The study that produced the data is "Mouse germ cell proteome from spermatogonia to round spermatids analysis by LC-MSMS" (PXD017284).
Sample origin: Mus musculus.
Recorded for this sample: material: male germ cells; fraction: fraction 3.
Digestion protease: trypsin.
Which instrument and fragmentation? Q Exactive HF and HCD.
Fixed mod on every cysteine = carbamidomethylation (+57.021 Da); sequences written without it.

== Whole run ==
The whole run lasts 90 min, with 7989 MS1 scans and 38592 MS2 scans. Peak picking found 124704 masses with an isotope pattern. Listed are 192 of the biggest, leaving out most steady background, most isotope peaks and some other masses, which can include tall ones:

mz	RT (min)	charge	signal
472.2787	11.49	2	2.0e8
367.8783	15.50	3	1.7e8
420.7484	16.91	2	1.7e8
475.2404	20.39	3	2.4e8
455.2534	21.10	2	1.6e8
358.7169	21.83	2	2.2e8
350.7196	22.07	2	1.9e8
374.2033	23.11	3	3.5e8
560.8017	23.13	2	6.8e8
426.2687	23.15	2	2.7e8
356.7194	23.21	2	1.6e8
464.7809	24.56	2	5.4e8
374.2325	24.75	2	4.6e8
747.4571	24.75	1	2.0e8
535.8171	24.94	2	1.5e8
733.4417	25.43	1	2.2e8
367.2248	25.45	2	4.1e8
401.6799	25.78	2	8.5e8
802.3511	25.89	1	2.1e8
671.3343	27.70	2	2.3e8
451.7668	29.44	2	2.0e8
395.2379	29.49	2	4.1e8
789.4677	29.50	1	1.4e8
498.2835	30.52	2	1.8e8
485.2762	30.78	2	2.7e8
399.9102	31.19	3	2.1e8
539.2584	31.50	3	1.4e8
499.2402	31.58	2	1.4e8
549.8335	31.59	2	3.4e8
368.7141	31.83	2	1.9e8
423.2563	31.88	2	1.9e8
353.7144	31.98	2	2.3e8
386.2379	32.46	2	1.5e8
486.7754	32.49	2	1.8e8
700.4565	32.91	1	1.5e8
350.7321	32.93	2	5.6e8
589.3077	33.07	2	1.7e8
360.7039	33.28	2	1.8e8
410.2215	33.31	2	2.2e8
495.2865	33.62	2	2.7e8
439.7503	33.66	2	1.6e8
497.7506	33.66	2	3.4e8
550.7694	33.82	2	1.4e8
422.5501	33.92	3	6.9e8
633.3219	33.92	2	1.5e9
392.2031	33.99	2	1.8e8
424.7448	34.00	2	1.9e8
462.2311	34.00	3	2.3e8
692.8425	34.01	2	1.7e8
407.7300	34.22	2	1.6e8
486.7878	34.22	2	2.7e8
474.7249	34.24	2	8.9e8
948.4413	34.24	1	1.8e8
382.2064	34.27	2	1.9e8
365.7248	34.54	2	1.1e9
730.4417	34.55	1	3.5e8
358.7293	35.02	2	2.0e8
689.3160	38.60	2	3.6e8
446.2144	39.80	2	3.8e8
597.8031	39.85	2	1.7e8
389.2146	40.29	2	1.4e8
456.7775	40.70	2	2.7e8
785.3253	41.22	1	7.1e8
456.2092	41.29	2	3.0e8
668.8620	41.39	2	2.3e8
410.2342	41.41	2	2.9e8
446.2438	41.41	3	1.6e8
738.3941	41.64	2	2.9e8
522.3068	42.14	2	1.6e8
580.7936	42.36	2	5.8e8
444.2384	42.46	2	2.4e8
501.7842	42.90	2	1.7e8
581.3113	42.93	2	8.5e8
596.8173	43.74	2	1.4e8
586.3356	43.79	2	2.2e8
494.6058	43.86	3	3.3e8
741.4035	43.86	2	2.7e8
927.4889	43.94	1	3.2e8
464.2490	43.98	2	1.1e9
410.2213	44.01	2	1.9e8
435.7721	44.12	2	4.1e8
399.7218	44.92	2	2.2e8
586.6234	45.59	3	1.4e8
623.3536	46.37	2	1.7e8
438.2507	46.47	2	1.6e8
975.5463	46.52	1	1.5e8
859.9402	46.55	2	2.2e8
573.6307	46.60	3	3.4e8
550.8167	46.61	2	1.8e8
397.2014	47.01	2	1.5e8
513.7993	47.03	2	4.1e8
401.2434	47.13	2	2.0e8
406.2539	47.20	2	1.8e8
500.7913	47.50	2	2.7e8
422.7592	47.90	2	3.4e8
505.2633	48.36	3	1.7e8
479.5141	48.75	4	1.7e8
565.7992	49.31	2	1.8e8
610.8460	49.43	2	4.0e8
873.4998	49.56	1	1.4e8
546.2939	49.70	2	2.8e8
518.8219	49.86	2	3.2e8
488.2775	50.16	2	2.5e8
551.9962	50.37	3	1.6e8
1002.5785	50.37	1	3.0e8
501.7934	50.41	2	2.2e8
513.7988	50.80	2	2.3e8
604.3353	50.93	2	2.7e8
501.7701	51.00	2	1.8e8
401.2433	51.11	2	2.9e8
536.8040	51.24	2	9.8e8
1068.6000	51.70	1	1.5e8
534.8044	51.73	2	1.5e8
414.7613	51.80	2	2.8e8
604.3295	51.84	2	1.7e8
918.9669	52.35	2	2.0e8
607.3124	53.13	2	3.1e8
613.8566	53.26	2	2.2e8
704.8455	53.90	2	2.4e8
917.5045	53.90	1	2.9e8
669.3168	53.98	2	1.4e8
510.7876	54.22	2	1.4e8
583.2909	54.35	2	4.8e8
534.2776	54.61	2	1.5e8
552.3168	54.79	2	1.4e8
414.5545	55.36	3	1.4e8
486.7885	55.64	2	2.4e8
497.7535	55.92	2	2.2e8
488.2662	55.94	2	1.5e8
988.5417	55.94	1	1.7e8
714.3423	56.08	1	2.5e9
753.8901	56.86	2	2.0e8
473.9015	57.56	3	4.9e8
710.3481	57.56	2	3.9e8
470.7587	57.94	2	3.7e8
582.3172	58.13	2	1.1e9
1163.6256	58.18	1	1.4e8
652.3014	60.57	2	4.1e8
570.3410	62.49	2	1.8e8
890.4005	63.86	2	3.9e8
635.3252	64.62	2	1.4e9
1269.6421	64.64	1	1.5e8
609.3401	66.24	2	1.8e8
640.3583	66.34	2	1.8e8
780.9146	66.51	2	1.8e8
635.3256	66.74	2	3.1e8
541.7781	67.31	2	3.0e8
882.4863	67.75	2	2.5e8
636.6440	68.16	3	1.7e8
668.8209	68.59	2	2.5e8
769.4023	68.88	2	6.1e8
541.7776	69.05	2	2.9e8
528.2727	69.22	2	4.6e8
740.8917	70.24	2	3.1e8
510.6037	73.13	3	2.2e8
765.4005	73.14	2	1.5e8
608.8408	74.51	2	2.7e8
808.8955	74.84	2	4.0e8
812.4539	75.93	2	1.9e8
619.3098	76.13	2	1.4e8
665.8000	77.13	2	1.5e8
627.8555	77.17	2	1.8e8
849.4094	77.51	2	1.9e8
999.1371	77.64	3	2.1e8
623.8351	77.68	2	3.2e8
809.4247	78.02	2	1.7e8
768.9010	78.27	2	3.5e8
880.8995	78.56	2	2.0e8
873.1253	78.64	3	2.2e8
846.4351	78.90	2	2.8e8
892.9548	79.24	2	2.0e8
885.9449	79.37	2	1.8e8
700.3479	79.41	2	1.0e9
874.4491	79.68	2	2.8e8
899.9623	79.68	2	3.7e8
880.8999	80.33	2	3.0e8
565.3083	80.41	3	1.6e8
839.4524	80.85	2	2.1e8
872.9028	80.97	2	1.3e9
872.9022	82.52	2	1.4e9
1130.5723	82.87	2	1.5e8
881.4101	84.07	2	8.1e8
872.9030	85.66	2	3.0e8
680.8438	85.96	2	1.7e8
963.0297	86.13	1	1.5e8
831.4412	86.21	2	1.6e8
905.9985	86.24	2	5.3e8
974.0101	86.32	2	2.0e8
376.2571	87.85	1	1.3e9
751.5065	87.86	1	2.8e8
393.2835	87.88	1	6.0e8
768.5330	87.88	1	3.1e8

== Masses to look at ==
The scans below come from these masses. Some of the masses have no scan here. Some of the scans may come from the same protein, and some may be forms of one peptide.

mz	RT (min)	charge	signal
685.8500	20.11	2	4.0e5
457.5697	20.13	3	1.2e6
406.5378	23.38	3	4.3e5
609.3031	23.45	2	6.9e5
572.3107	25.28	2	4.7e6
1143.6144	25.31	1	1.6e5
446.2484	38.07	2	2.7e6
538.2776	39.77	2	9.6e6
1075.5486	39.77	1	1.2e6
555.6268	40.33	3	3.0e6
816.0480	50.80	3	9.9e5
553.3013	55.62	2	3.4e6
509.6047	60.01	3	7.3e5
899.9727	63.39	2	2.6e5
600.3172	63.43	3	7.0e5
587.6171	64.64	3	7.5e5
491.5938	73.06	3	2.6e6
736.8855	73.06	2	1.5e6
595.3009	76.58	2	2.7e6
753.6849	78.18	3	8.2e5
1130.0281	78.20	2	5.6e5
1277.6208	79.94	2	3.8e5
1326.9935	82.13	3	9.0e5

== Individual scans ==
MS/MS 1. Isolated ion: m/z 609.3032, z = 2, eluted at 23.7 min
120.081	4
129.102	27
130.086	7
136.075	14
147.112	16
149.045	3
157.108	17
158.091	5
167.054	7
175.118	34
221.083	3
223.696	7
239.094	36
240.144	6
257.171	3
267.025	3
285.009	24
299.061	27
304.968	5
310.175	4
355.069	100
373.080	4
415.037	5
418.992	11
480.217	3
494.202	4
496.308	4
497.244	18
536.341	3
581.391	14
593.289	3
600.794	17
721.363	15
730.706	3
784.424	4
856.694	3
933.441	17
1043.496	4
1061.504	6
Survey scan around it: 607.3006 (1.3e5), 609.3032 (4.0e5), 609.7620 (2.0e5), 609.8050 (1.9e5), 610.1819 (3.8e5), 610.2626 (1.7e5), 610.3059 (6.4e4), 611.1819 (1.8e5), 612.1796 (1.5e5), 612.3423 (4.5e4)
Likeliest peptide: RQPDITNSMR [0.90]
From: Cyclin-A2 (Ccna2, P51943)
Annotated peaks: y1 at 175.118; b4 at 497.244; y8 at 933.441; precursor-NH3++ at 600.794; y1-H2O at 157.108; y6 at 721.363; y9 at 1061.504; y1-NH3 at 158.091; b9 at 1043.496; b4-NH3 at 480.217; a2 at 257.171

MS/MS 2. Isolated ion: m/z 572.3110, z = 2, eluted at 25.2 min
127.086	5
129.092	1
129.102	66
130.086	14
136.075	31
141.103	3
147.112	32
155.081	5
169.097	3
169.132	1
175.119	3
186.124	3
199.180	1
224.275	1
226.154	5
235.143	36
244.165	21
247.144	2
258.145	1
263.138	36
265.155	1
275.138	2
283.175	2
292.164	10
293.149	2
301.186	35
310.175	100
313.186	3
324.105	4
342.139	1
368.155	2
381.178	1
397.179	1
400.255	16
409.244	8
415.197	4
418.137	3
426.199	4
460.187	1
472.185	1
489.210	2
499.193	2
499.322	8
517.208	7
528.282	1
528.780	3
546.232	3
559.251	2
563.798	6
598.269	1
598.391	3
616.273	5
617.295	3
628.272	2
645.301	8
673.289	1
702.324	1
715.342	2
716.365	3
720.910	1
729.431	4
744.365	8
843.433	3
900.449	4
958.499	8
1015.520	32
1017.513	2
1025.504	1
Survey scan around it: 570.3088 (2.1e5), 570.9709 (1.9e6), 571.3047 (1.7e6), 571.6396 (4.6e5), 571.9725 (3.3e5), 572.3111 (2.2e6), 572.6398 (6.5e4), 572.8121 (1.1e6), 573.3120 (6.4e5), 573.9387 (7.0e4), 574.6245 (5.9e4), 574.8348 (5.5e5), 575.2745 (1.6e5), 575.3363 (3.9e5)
Likeliest peptide: KGGGDMVVVGPK [0.99]
From: Tudor and KH domain-containing protein (Tdrkh, Q80VL1)
Annotated peaks: y1-H2O at 129.102; y3 at 301.186; y11 at 1015.520; y1 at 147.112; y2 at 244.165; y4 at 400.255; y1-NH3 at 130.086; b8 at 744.365; b7 at 645.301; y10 at 958.499; y5 at 499.322; precursor-NH3++ at 563.798; y2-H2O at 226.154; y7 at 729.431; b5 at 415.197; b10 at 900.449; y6 at 598.391; b2-NH3 at 169.097; b2 at 186.124; b6 at 546.232; b9 at 843.433; b7-NH3 at 628.272; y3-H2O at 283.175; b5-H2O at 397.179

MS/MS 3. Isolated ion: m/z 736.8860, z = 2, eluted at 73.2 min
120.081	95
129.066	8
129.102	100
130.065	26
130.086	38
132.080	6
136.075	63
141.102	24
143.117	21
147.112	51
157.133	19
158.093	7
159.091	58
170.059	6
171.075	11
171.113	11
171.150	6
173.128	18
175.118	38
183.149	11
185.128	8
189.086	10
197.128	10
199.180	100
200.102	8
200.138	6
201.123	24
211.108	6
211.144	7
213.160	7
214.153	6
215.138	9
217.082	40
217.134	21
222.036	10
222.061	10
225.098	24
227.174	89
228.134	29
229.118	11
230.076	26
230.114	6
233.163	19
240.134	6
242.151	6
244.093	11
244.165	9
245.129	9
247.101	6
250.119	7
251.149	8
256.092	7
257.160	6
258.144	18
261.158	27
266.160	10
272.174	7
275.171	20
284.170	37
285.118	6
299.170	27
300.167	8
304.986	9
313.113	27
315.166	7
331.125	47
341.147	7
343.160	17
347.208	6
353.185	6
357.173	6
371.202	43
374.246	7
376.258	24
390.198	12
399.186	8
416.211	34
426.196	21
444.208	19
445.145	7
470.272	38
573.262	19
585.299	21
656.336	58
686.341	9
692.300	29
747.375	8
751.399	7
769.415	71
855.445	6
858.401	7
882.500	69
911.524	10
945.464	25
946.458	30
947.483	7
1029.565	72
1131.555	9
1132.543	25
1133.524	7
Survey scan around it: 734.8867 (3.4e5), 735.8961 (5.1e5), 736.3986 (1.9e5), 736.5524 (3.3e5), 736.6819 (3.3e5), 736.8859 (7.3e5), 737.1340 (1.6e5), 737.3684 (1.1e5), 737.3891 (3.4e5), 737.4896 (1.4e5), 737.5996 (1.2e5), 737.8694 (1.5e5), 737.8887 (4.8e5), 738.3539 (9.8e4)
Likeliest peptide: TDGGLFLLADVSHK [0.99]
From: Piwi-like protein 2 (Piwil2, Q8CDG1)
Annotated peaks: y1-H2O at 129.102; Imm-F at 120.081; y9 at 1029.565; y7 at 769.415; y8 at 882.500; y6 at 656.336; y1 at 147.112; b4 at 331.125; y3 at 371.202; b2 at 217.082; y1-NH3 at 130.086; y4 at 470.272; y2 at 284.170; a5 at 416.211; int. GGL at 228.134; b4-H2O at 313.113; int. DGG at 230.076; y5 at 585.299; b5-H2O at 426.196; b5 at 444.208; b6-H2O at 573.262; int. DGGL at 343.160; a2 at 189.086; y2-H2O at 266.160; b7-H2O at 686.341; b3-H2O at 256.092; y7-H2O at 751.399

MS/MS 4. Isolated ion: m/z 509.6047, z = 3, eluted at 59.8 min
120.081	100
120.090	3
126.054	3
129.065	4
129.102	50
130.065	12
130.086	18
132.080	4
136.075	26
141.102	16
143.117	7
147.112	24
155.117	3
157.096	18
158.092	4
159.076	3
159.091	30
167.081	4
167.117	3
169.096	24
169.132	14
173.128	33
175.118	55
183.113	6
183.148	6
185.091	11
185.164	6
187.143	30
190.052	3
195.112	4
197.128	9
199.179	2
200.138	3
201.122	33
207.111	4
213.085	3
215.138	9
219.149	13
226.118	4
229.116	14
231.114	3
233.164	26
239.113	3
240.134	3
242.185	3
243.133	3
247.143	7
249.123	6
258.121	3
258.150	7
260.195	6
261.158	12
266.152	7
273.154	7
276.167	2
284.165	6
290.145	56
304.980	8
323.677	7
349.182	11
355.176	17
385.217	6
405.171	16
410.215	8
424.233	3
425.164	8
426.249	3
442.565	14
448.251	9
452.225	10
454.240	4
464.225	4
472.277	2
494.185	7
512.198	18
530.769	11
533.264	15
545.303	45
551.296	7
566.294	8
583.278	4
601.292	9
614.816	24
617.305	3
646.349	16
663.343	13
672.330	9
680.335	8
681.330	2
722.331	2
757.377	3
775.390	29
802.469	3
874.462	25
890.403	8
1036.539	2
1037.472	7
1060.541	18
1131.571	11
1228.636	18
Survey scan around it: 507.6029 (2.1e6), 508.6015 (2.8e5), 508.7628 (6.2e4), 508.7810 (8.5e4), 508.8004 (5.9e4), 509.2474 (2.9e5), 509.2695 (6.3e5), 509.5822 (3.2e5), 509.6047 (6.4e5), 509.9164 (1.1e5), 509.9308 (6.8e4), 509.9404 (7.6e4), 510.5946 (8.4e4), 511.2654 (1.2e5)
Likeliest peptide: ISPPAWVELKDDR selected as M+1 [0.99]
From: Piwi-like protein 2 (Piwil2, Q8CDG1)
Annotated peaks: y2 at 290.145; y1 at 175.118; b2 at 201.122; a2 at 173.128; Imm-W at 159.091; y6 at 775.390; y7 at 874.462; y10++ at 614.816; y10 at 1228.636; y8 at 1060.541; int. PAW at 355.176; y3 at 405.171; y5 at 646.349; y4 at 533.264; y11+++ at 442.565; y11++ at 663.343; y9 at 1131.571; y8++ at 530.769; int. PPAW at 452.225; b5-H2O at 448.251; y10+++ at 410.215; y9++ at 566.294; int. PPAWVE at 680.335; int. PPAWV at 551.296; y5++ at 323.677; b2-H2O at 183.113; y1-NH3 at 158.092; int. PAWV at 454.240; y6-H2O at 757.377

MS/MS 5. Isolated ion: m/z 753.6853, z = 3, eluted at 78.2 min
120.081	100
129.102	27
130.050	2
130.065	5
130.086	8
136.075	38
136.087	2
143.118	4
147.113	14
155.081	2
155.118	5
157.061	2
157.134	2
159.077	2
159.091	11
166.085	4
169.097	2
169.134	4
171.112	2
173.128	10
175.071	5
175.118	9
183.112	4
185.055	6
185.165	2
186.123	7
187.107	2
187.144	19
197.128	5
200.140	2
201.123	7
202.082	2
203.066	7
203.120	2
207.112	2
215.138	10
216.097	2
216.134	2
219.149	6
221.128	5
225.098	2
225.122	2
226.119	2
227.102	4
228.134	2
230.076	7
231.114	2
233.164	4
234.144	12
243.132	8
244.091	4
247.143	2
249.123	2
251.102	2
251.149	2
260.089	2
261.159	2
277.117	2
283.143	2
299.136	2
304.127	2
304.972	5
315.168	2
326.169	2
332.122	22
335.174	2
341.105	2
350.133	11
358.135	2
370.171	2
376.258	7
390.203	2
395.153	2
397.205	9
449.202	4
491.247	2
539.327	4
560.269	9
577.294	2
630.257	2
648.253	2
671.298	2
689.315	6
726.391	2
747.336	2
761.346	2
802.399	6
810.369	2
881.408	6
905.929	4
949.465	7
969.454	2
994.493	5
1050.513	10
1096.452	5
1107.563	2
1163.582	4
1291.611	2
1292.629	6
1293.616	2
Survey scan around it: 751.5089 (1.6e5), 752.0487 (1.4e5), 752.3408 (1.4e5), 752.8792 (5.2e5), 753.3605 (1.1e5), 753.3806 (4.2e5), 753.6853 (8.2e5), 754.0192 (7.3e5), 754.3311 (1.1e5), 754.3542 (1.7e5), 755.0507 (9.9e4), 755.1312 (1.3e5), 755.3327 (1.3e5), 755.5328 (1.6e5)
Likeliest peptide: DSFVMSDGKEITFLEYYSK [0.99]
From: Piwi-like protein 2 (Piwil2, Q8CDG1)
Annotated peaks: Imm-F at 120.081; Imm-Y at 136.075; y1-H2O at 129.102; b3-H2O at 332.122; int. IT-CO at 187.144; y1 at 147.113; y2 at 234.144; b3 at 350.133; y8 at 1050.513; int. IT at 215.138; y4 at 560.269; y3 at 397.205; y1-NH3 at 130.086; int. EI at 243.132; b2 at 203.066; int. GK at 186.123; y7 at 949.465; int. FV-CO at 219.149; y6 at 802.399; y5 at 689.315; b2-H2O at 185.055; y10 at 1292.629; b10 at 1096.452; a2 at 175.071; int. IT-H2O at 197.128; int. TF-CO at 221.128; int. FL-CO at 233.164; b4 at 449.202; y9 at 1163.582; y15++ at 905.929; int. FL at 261.159; y2-H2O at 216.134; int. TF at 249.123; int. FLE at 390.203; int. YS at 251.102; int. FV at 247.143; int. VM-CO at 203.120; int. EI-H2O at 225.122; int. GKE at 315.168; int. VM at 231.114; int. SDG at 260.089; y5-H2O at 671.298; int. EITF at 491.247

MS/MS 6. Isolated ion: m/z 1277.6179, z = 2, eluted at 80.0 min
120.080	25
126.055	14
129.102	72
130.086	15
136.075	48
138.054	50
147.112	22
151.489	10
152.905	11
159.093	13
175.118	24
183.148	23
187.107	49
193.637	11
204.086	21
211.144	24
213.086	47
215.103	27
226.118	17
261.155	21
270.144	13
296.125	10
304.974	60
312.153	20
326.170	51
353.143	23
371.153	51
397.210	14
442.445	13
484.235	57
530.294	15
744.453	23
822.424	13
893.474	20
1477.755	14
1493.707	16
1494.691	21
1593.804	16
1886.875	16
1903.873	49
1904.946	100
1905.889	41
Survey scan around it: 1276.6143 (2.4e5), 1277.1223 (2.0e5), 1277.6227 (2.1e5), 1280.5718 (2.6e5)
Likeliest peptide: not identified

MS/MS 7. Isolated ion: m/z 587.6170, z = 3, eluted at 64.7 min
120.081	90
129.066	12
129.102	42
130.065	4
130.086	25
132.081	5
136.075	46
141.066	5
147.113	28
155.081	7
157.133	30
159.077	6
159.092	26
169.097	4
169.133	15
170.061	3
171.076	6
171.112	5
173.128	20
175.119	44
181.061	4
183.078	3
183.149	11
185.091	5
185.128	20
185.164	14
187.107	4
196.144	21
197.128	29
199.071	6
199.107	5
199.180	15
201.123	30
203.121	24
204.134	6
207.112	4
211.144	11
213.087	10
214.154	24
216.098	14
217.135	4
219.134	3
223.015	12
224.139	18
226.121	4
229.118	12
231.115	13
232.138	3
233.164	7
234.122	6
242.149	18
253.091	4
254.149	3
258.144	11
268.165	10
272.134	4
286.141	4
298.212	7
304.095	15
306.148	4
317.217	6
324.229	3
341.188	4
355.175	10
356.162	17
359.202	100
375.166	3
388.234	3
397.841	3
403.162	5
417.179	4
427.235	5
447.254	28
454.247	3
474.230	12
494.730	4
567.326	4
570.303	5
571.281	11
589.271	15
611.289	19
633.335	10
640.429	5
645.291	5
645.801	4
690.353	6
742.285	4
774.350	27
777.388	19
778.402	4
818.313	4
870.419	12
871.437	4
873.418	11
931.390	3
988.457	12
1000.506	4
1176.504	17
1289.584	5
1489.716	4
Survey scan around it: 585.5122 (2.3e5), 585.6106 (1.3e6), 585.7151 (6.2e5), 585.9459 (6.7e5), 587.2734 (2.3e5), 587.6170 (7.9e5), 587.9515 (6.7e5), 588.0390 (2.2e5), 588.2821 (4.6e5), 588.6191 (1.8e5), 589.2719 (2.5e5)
Likeliest peptide: QLMVIGMDVYHDPSR [0.99]
From: Piwi-like protein 2 (Piwil2, Q8CDG1)
Annotated peaks: y3 at 359.202; Imm-Y at 136.075; y1 at 175.119; y6 at 774.350; a2 at 214.154; y5 at 611.289; b2-H2O at 224.139; b2 at 242.149; b3-NH3 at 356.162; y10 at 1176.504; int. GMD at 304.095; b8-H2O at 870.419; y4 at 474.230; y7 at 873.418; b3-H2O at 355.175; y11++ at 645.291; int. GMDV at 403.162; y11 at 1289.584; int. IGMD at 417.179; y8++ at 494.730; y5++ at 306.148; y3-H2O at 341.188; b5-H2O at 567.326; b4-H2O at 454.247

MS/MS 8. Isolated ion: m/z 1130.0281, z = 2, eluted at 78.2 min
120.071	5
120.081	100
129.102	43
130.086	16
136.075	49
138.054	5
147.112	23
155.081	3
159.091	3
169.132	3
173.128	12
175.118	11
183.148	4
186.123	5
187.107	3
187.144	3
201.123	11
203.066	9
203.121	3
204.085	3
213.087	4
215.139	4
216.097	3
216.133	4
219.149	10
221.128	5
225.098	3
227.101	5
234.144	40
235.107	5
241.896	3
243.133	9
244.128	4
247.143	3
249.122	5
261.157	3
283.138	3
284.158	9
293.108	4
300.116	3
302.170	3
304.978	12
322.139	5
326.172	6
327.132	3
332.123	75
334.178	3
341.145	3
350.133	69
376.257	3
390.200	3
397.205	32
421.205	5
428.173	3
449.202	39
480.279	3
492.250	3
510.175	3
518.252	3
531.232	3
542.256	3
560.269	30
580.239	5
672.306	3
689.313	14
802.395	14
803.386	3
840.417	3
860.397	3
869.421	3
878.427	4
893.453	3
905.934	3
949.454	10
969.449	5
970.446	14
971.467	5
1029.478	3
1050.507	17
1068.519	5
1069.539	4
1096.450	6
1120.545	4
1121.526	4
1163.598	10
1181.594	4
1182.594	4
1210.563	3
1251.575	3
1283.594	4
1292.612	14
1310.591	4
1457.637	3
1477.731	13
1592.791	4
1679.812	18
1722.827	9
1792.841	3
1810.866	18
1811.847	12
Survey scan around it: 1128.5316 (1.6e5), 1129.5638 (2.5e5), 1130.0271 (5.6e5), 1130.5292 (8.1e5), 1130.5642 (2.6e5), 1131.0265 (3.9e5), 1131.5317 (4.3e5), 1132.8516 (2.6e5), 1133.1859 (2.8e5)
The same neutral mass as scan 5, in a different charge state and at about the same time. Recurring here: that scan's y3, y4, y5, y6, y7, y8, y9 and y15++.
Likeliest peptide: DSFVMSDGKEITFLEYYSK [0.99]
From: Piwi-like protein 2 (Piwil2, Q8CDG1)
Annotated peaks: Imm-F at 120.081; b3-H2O at 332.123; b3 at 350.133; Imm-Y at 136.075; y1-H2O at 129.102; y2 at 234.144; b4 at 449.202; y3 at 397.205; y4 at 560.269; y1 at 147.112; y14 at 1679.812; y15 at 1810.866; y8 at 1050.507; y1-NH3 at 130.086; y5 at 689.313; y6 at 802.395; y12 at 1477.731; y9 at 1163.598; int. FV-CO at 219.149; y7 at 949.454; int. EI at 243.133; b2 at 203.066; b10 at 1096.450; int. SF at 235.107; a4 at 421.205; b5 at 580.239; int. TF-CO at 221.128; int. TF at 249.122; int. GK at 186.123; a3 at 322.139; y2-H2O at 216.133; y13 at 1592.791; int. IT at 215.139; precursor-NH3++ at 1121.526; b12 at 1310.591; y15-H2O at 1792.841; b13 at 1457.637; int. FL at 261.157; y15++ at 905.934; int. YY at 327.132; int. SFV at 334.178; y14++ at 840.417; int. FV at 247.143; y4-H2O at 542.256; int. IT-CO at 187.144; int. FLE at 390.200

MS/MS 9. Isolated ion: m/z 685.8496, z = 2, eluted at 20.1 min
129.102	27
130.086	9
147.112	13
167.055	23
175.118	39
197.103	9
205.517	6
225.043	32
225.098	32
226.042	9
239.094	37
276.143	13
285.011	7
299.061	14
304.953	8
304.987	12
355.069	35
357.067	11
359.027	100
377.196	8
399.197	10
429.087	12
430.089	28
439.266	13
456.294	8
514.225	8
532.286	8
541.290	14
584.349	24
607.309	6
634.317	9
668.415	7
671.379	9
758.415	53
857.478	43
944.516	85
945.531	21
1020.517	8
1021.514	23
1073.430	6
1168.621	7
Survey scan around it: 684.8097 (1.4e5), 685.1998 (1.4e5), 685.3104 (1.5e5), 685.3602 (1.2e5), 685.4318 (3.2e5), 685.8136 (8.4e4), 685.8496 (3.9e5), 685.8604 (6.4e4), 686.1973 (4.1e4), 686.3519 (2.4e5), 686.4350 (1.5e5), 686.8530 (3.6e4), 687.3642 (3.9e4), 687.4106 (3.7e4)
Likeliest peptide: TTSHSVSSPALQR [0.99]
From: Predicted gene, 61616 (Gm61616, A0ABA7IXC9)
Annotated peaks: y9 at 944.516; y7 at 758.415; y8 at 857.478; y1 at 175.118; y5 at 584.349; y10++ at 541.290; y6 at 671.379; b5 at 514.225; y10-H2O++ at 532.286

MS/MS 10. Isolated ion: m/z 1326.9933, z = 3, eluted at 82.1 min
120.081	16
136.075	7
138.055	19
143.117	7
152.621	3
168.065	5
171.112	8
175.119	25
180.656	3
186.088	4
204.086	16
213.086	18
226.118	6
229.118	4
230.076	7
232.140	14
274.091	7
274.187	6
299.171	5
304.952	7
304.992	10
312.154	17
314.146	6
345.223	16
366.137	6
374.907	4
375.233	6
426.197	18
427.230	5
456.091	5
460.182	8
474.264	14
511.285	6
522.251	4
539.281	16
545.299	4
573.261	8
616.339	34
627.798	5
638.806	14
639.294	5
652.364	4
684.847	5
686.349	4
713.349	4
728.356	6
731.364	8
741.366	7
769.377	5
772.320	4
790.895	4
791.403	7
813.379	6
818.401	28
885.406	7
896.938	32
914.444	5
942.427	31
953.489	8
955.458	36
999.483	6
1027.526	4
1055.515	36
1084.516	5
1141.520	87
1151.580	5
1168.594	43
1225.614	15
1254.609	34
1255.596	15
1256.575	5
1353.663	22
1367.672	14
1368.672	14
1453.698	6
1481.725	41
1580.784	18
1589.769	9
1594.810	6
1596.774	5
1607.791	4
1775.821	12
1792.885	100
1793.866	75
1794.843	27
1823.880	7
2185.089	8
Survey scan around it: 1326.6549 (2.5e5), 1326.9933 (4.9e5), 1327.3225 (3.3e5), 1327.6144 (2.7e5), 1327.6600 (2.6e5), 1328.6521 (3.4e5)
Likeliest peptide: GILDYNHEILGQQINDFTLPDVNLIGEHSDAAELGR selected as M+2 [0.99]
From: Protein Hook homolog 3 (Hook3, Q8BUK6)
Annotated peaks: y17 at 1792.885; y11 at 1141.520; b10 at 1168.594; b13 at 1481.725; y9 at 955.458; b9 at 1055.515; y12 at 1254.609; y6 at 616.339; y17++ at 896.938; b8 at 942.427; y8 at 818.401; y1 at 175.119; b12 at 1353.663; int. PD at 213.086; y15 at 1580.784; int. PDVN at 426.197; int. PDV at 312.154; Imm-F at 120.081; int. PDVNL at 539.281; y3 at 345.223; b11 at 1225.614; y2 at 232.140; y4 at 474.264; y13 at 1367.672; y13 13C at 1368.672; y17-NH3 at 1775.821; y18++ at 953.489; y7 at 731.364; b2 at 171.112; b19 at 2185.089; y15++ 13C at 791.403; b16 at 1823.880; Imm-Y at 136.075; b13++ at 741.366; int. ND at 230.076; a2 at 143.117; b14 at 1594.810; b7 at 813.379; int. GQQ at 314.146; int. LGQ at 299.171; int. LGQQ at 427.230; y12++ at 627.798; y10 at 1084.516; b10-NH3 at 1151.580; y5 at 545.299; y15++ at 790.895; y7-H2O at 713.349; int. PDVNLI at 652.364; int. LD at 229.118; int. GQ at 186.088

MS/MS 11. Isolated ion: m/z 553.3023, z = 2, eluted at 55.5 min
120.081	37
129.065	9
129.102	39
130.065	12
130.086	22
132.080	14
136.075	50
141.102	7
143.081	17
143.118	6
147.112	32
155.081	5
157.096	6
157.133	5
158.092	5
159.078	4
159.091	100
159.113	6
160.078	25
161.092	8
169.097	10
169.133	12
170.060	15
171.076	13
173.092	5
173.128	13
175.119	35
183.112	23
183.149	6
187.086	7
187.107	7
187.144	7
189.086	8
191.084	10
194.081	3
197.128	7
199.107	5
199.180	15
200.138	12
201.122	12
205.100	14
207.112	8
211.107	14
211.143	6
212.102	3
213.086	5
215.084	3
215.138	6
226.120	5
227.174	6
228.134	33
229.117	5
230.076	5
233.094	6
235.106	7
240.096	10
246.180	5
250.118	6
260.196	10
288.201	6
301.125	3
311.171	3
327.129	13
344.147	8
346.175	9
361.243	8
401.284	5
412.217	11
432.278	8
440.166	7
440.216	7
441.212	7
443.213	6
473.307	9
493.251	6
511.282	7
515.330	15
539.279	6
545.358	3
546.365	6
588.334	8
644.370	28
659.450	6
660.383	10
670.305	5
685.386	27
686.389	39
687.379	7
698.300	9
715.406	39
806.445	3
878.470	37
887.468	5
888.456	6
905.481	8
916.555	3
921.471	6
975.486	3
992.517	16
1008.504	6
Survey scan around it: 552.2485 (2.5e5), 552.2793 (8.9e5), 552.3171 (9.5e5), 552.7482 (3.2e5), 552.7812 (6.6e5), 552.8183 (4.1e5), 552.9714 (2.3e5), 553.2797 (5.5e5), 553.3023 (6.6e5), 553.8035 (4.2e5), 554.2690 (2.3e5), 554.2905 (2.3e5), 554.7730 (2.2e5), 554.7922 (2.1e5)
Likeliest peptide: LNYAENLLR [0.99]
From: Acetoacetyl-CoA synthetase (Aacs, Q9D2R0)
Annotated peaks: Imm-Y at 136.075; y6 at 715.406; y7 at 878.470; y1 at 175.119; b2 at 228.134; y5 at 644.370; y8 at 992.517; y4 at 515.330; b2-NH3 at 211.107; a2 at 200.138; y2 at 288.201; y1-NH3 at 158.092; y3 at 401.284; y8-NH3 at 975.486

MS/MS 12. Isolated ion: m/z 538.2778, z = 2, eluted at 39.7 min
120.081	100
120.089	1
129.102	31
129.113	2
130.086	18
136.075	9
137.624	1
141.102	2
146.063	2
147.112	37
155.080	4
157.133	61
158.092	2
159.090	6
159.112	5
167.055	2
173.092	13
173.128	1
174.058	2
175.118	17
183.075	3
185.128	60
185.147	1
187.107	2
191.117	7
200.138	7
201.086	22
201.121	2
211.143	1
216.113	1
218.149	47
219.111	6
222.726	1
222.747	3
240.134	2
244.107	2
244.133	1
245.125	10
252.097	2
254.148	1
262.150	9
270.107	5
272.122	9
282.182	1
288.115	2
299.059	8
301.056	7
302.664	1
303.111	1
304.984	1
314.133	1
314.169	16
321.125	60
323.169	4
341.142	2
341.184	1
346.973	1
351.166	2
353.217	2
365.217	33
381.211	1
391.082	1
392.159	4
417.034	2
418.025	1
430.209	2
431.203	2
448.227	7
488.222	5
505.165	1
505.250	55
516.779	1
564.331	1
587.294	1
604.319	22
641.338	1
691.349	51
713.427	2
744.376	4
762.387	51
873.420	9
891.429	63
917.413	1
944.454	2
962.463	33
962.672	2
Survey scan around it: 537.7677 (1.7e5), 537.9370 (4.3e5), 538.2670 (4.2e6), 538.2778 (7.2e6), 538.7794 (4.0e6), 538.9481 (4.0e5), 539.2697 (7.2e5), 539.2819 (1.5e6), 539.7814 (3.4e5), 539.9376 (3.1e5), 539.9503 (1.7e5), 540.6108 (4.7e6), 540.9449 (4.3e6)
Likeliest peptide: LAEASVGWSR [0.99]
From: Piwi-like protein 2 (Piwil2, Q8CDG1)
Annotated peaks: y8 at 891.429; a2 at 157.133; b2 at 185.128; y4 at 505.250; y7 at 762.387; y6 at 691.349; y9 at 962.463; y5 at 604.319; int. AE at 201.086; y1 at 175.118; b3 at 314.169; int. AE-CO at 173.092; y2-NH3 at 245.125; int. AEA at 272.122; y8-H2O at 873.420; y2 at 262.150; y3 at 448.227; Imm-W at 159.090; int. SV-CO at 159.112; y4-NH3 at 488.222; y7-H2O at 744.376; int. AE-H2O at 183.075; int. GW at 244.107; y3-NH3 at 431.203; y1-NH3 at 158.092; int. SVGW at 430.209; y9-H2O at 944.454; Imm-R at 129.113; int. SV at 187.107; int. GW-CO at 216.113; y5-NH3 at 587.294; y5++ at 302.664

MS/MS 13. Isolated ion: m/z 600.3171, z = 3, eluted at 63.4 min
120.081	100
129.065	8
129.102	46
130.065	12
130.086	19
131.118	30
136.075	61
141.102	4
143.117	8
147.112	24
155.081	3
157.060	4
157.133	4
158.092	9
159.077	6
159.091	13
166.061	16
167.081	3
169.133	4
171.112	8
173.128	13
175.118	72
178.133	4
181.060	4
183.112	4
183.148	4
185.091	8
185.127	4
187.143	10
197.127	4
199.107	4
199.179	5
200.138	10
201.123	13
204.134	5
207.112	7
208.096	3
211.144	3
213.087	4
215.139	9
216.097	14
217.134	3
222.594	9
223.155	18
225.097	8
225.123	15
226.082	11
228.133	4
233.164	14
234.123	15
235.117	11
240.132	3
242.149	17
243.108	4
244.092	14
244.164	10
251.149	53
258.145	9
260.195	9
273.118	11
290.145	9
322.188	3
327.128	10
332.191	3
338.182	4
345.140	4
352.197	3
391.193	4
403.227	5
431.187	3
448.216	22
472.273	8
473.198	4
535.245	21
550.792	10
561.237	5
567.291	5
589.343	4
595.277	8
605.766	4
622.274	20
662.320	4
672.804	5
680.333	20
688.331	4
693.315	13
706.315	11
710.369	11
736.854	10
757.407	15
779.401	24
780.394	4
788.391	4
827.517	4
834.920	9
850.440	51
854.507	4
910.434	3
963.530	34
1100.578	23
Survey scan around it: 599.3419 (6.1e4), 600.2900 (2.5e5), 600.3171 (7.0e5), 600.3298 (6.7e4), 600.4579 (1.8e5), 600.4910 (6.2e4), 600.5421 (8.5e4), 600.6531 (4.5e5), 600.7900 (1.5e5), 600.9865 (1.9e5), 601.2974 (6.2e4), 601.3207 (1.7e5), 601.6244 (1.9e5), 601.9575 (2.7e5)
Likeliest peptide: LQNETLHLAVNYIDR [0.99]
From: Cyclin-A2 (Ccna2, P51943)
Annotated peaks: y1 at 175.118; Imm-Y at 136.075; y7 at 850.440; y8 at 963.530; y6 at 779.401; y9 at 1100.578; int. AVNY at 448.216; y5 at 680.333; b2 at 242.149; b2-NH3 at 225.123; y2-NH3 at 273.118; int. NET-H2O at 327.128; y9++ at 550.792; y1-NH3 at 158.092; y2 at 290.145; y14-NH3++ at 834.920; y3 at 403.227; b3-H2O at 338.182; int. NET at 345.140; y5-H2O at 662.320; int. NYI at 391.193; int. QNET at 473.198; int. TLH at 352.197; int. HLA at 322.188

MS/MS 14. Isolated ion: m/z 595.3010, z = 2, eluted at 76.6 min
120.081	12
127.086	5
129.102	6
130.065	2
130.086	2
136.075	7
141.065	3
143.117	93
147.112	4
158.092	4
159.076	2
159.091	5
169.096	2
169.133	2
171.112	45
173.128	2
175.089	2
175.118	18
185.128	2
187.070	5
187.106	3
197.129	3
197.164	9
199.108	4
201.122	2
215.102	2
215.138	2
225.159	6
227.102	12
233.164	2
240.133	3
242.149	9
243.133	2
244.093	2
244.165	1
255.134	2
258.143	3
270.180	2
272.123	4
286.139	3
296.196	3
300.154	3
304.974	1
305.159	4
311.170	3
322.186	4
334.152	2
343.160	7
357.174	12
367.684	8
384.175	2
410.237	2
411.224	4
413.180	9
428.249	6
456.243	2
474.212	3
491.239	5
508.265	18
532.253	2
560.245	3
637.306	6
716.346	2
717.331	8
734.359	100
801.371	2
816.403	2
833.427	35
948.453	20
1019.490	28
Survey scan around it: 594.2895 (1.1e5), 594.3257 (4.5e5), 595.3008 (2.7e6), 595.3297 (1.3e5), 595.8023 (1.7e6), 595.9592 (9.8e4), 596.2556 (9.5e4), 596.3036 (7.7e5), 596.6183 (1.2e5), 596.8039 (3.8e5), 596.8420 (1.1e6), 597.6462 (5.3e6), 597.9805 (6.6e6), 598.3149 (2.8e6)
Likeliest peptide: GIADVPEWFR [0.99]
From: Acetoacetyl-CoA synthetase (Aacs, Q9D2R0)
Annotated peaks: y5 at 734.359; a2 at 143.117; b2 at 171.112; y6 at 833.427; y8 at 1019.490; y7 at 948.453; y3 at 508.265; y1 at 175.118; Imm-F at 120.081; b4 at 357.174; int. PE at 227.102; int. PEW at 413.180; b3 at 242.149; y5-NH3 at 717.331; y5++ at 367.684; y4 at 637.306; a5 at 428.249; int. AD at 187.070; Imm-W at 159.091; y3-NH3 at 491.239; y2-NH3 at 305.159; y1-NH3 at 158.092; int. PE-CO at 199.108; y2 at 322.186; int. ADV at 286.139; int. DV-CO at 187.106; int. VP at 197.129; int. PEWF at 560.245; int. IAD at 300.154; int. WF at 334.152; b5 at 456.243; int. AD-CO at 159.076; int. DV at 215.102; y5-H2O at 716.346; int. VP-CO at 169.133; int. IA at 185.128; y6-NH3 at 816.403

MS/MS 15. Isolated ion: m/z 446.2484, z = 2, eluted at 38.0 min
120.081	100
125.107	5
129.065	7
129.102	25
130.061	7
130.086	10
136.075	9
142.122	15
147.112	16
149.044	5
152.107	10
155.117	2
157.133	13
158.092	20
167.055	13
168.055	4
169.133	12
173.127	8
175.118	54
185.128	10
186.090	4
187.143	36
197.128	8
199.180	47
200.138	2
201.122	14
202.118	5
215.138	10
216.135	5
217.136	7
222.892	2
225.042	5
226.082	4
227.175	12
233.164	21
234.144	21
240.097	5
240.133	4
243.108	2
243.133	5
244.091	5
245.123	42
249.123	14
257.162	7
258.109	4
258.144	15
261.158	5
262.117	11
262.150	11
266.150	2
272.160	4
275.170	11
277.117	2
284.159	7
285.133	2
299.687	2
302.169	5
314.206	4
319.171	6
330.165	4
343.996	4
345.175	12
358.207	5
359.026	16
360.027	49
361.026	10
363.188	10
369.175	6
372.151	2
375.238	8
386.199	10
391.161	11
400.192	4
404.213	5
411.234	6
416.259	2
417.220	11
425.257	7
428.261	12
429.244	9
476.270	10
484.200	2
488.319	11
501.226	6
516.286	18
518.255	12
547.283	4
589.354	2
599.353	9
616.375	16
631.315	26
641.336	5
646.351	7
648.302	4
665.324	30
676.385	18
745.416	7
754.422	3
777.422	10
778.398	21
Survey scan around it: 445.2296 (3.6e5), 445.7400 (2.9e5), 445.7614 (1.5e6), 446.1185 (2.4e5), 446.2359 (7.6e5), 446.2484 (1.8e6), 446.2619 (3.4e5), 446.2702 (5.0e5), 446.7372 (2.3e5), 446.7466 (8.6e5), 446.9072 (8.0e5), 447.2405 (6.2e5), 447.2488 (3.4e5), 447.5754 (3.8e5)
Likeliest peptide: LLFNEQK [0.99]
From: Predicted gene, 61616 (Gm61616, A0ABA7IXC9)
Annotated peaks: Imm-F at 120.081; a2 at 199.180; y5 at 665.324; y1-H2O at 129.102; y1 at 147.112; y2-NH3 at 258.144; y4 at 518.255; b2 at 227.175; y2 at 275.170; int. FNE at 391.161; y1-NH3 at 130.086; y3-H2O at 386.199; y2-H2O at 257.162; y4-NH3 at 501.226; y3 at 404.213; y5-NH3 at 648.302; int. NEQ at 372.151
Probably co-isolated: LTSLLESK [z=2] - b2 at 215.138; y2 at 234.144; b3 at 302.169; y3 at 363.188; y4 at 476.270; y5 at 589.354; y6 at 676.385

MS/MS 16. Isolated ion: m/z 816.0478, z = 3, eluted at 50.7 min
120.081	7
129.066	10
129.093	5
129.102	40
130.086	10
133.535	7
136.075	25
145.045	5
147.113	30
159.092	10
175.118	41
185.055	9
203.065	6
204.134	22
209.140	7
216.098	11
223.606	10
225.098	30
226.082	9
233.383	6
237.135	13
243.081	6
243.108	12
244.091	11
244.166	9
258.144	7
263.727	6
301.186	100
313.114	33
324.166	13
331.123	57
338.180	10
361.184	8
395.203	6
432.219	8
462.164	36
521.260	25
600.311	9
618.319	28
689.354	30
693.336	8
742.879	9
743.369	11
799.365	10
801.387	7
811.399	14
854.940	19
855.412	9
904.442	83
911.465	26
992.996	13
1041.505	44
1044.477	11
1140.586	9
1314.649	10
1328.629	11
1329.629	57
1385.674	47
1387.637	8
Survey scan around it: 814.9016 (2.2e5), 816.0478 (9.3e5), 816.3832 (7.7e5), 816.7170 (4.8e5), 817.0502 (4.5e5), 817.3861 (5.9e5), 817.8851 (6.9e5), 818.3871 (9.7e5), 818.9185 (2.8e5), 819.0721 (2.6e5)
Likeliest peptide: DSQMYLSHVASSVHSQASVAGER [0.99]
From: Predicted gene, 61616 (Gm61616, A0ABA7IXC9)
Annotated peaks: y9 at 904.442; b3 at 331.123; y14 at 1385.674; y10 at 1041.505; y1 at 175.118; b4 at 462.164; b3-H2O at 313.114; y7 at 689.354; int. SH at 225.098; y6 at 618.319; y18++ at 911.465; Imm-Y at 136.075; y10++ at 521.260; y16++ at 811.399; int. SHV at 324.166; int. HV at 237.135; y19++ at 992.996; int. SQ at 216.098; int. AG at 129.066; y13 at 1314.649; int. LSH at 338.180; y11 at 1140.586; b2-H2O at 185.055; y15++ at 742.879; y6-H2O at 600.311; b13-H2O at 1387.637; y3 at 361.184; y4 at 432.219; y14++ at 693.336; int. VAS at 258.144; int. HV-CO at 209.140; int. SHVA at 395.203; b2 at 203.065

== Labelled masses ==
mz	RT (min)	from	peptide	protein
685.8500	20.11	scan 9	TTSHSVSSPALQR	Predicted gene, 61616 (A0ABA7IXC9)
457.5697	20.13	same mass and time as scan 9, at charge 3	TTSHSVSSPALQR	Predicted gene, 61616 (A0ABA7IXC9)
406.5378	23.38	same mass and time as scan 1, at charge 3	RQPDITNSMR	Ccna2
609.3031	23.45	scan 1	RQPDITNSMR	Ccna2
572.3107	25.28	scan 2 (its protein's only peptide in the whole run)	KGGGDMVVVGPK	Tdrkh (rests on one peptide)
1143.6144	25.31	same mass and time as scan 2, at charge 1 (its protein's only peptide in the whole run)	KGGGDMVVVGPK	Tdrkh (rests on one peptide)
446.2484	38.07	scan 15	LLFNEQK	Predicted gene, 61616 (A0ABA7IXC9)
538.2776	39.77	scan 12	LAEASVGWSR	Piwil2
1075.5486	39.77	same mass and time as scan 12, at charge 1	LAEASVGWSR	Piwil2
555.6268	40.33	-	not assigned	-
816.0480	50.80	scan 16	DSQMYLSHVASSVHSQASVAGER	Predicted gene, 61616 (A0ABA7IXC9)
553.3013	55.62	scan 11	LNYAENLLR	Aacs
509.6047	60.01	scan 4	ISPPAWVELKDDR selected as M+1	Piwil2
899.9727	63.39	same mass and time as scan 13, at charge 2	LQNETLHLAVNYIDR	Ccna2
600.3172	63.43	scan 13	LQNETLHLAVNYIDR	Ccna2
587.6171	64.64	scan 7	QLMVIGMDVYHDPSR	Piwil2
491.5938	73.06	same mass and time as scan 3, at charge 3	TDGGLFLLADVSHK	Piwil2
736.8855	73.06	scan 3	TDGGLFLLADVSHK	Piwil2
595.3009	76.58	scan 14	GIADVPEWFR	Aacs
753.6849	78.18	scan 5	DSFVMSDGKEITFLEYYSK	Piwil2
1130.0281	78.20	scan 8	DSFVMSDGKEITFLEYYSK	Piwil2
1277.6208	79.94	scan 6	not assigned	-
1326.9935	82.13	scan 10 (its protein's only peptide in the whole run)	GILDYNHEILGQQINDFTLPDVNLIGEHSDAAELGR selected as M+2	Hook3 (rests on one peptide)

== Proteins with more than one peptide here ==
- Scans 1 and 13: 2 peptides of Cyclin-A2 (Ccna2, P51943). These scans cover residues 192-201 and 217-231 of its 422 residues.
- Scans 3, 4, 5, 7, 8 and 12: 5 peptides of Piwi-like protein 2 (Piwil2, Q8CDG1). These scans cover residues 131-140, 368-381, 438-456, 634-646 and 736-750 of its 971 residues.
- Scans 9, 15 and 16: 3 peptides of Predicted gene, 61616 (Gm61616, A0ABA7IXC9). These scans cover residues 258-264, 407-429 and 472-484 of its 965 residues.
- Scans 11 and 14: 2 peptides of Acetoacetyl-CoA synthetase (Aacs, Q9D2R0). These scans cover residues 86-95 and 99-107 of its 672 residues.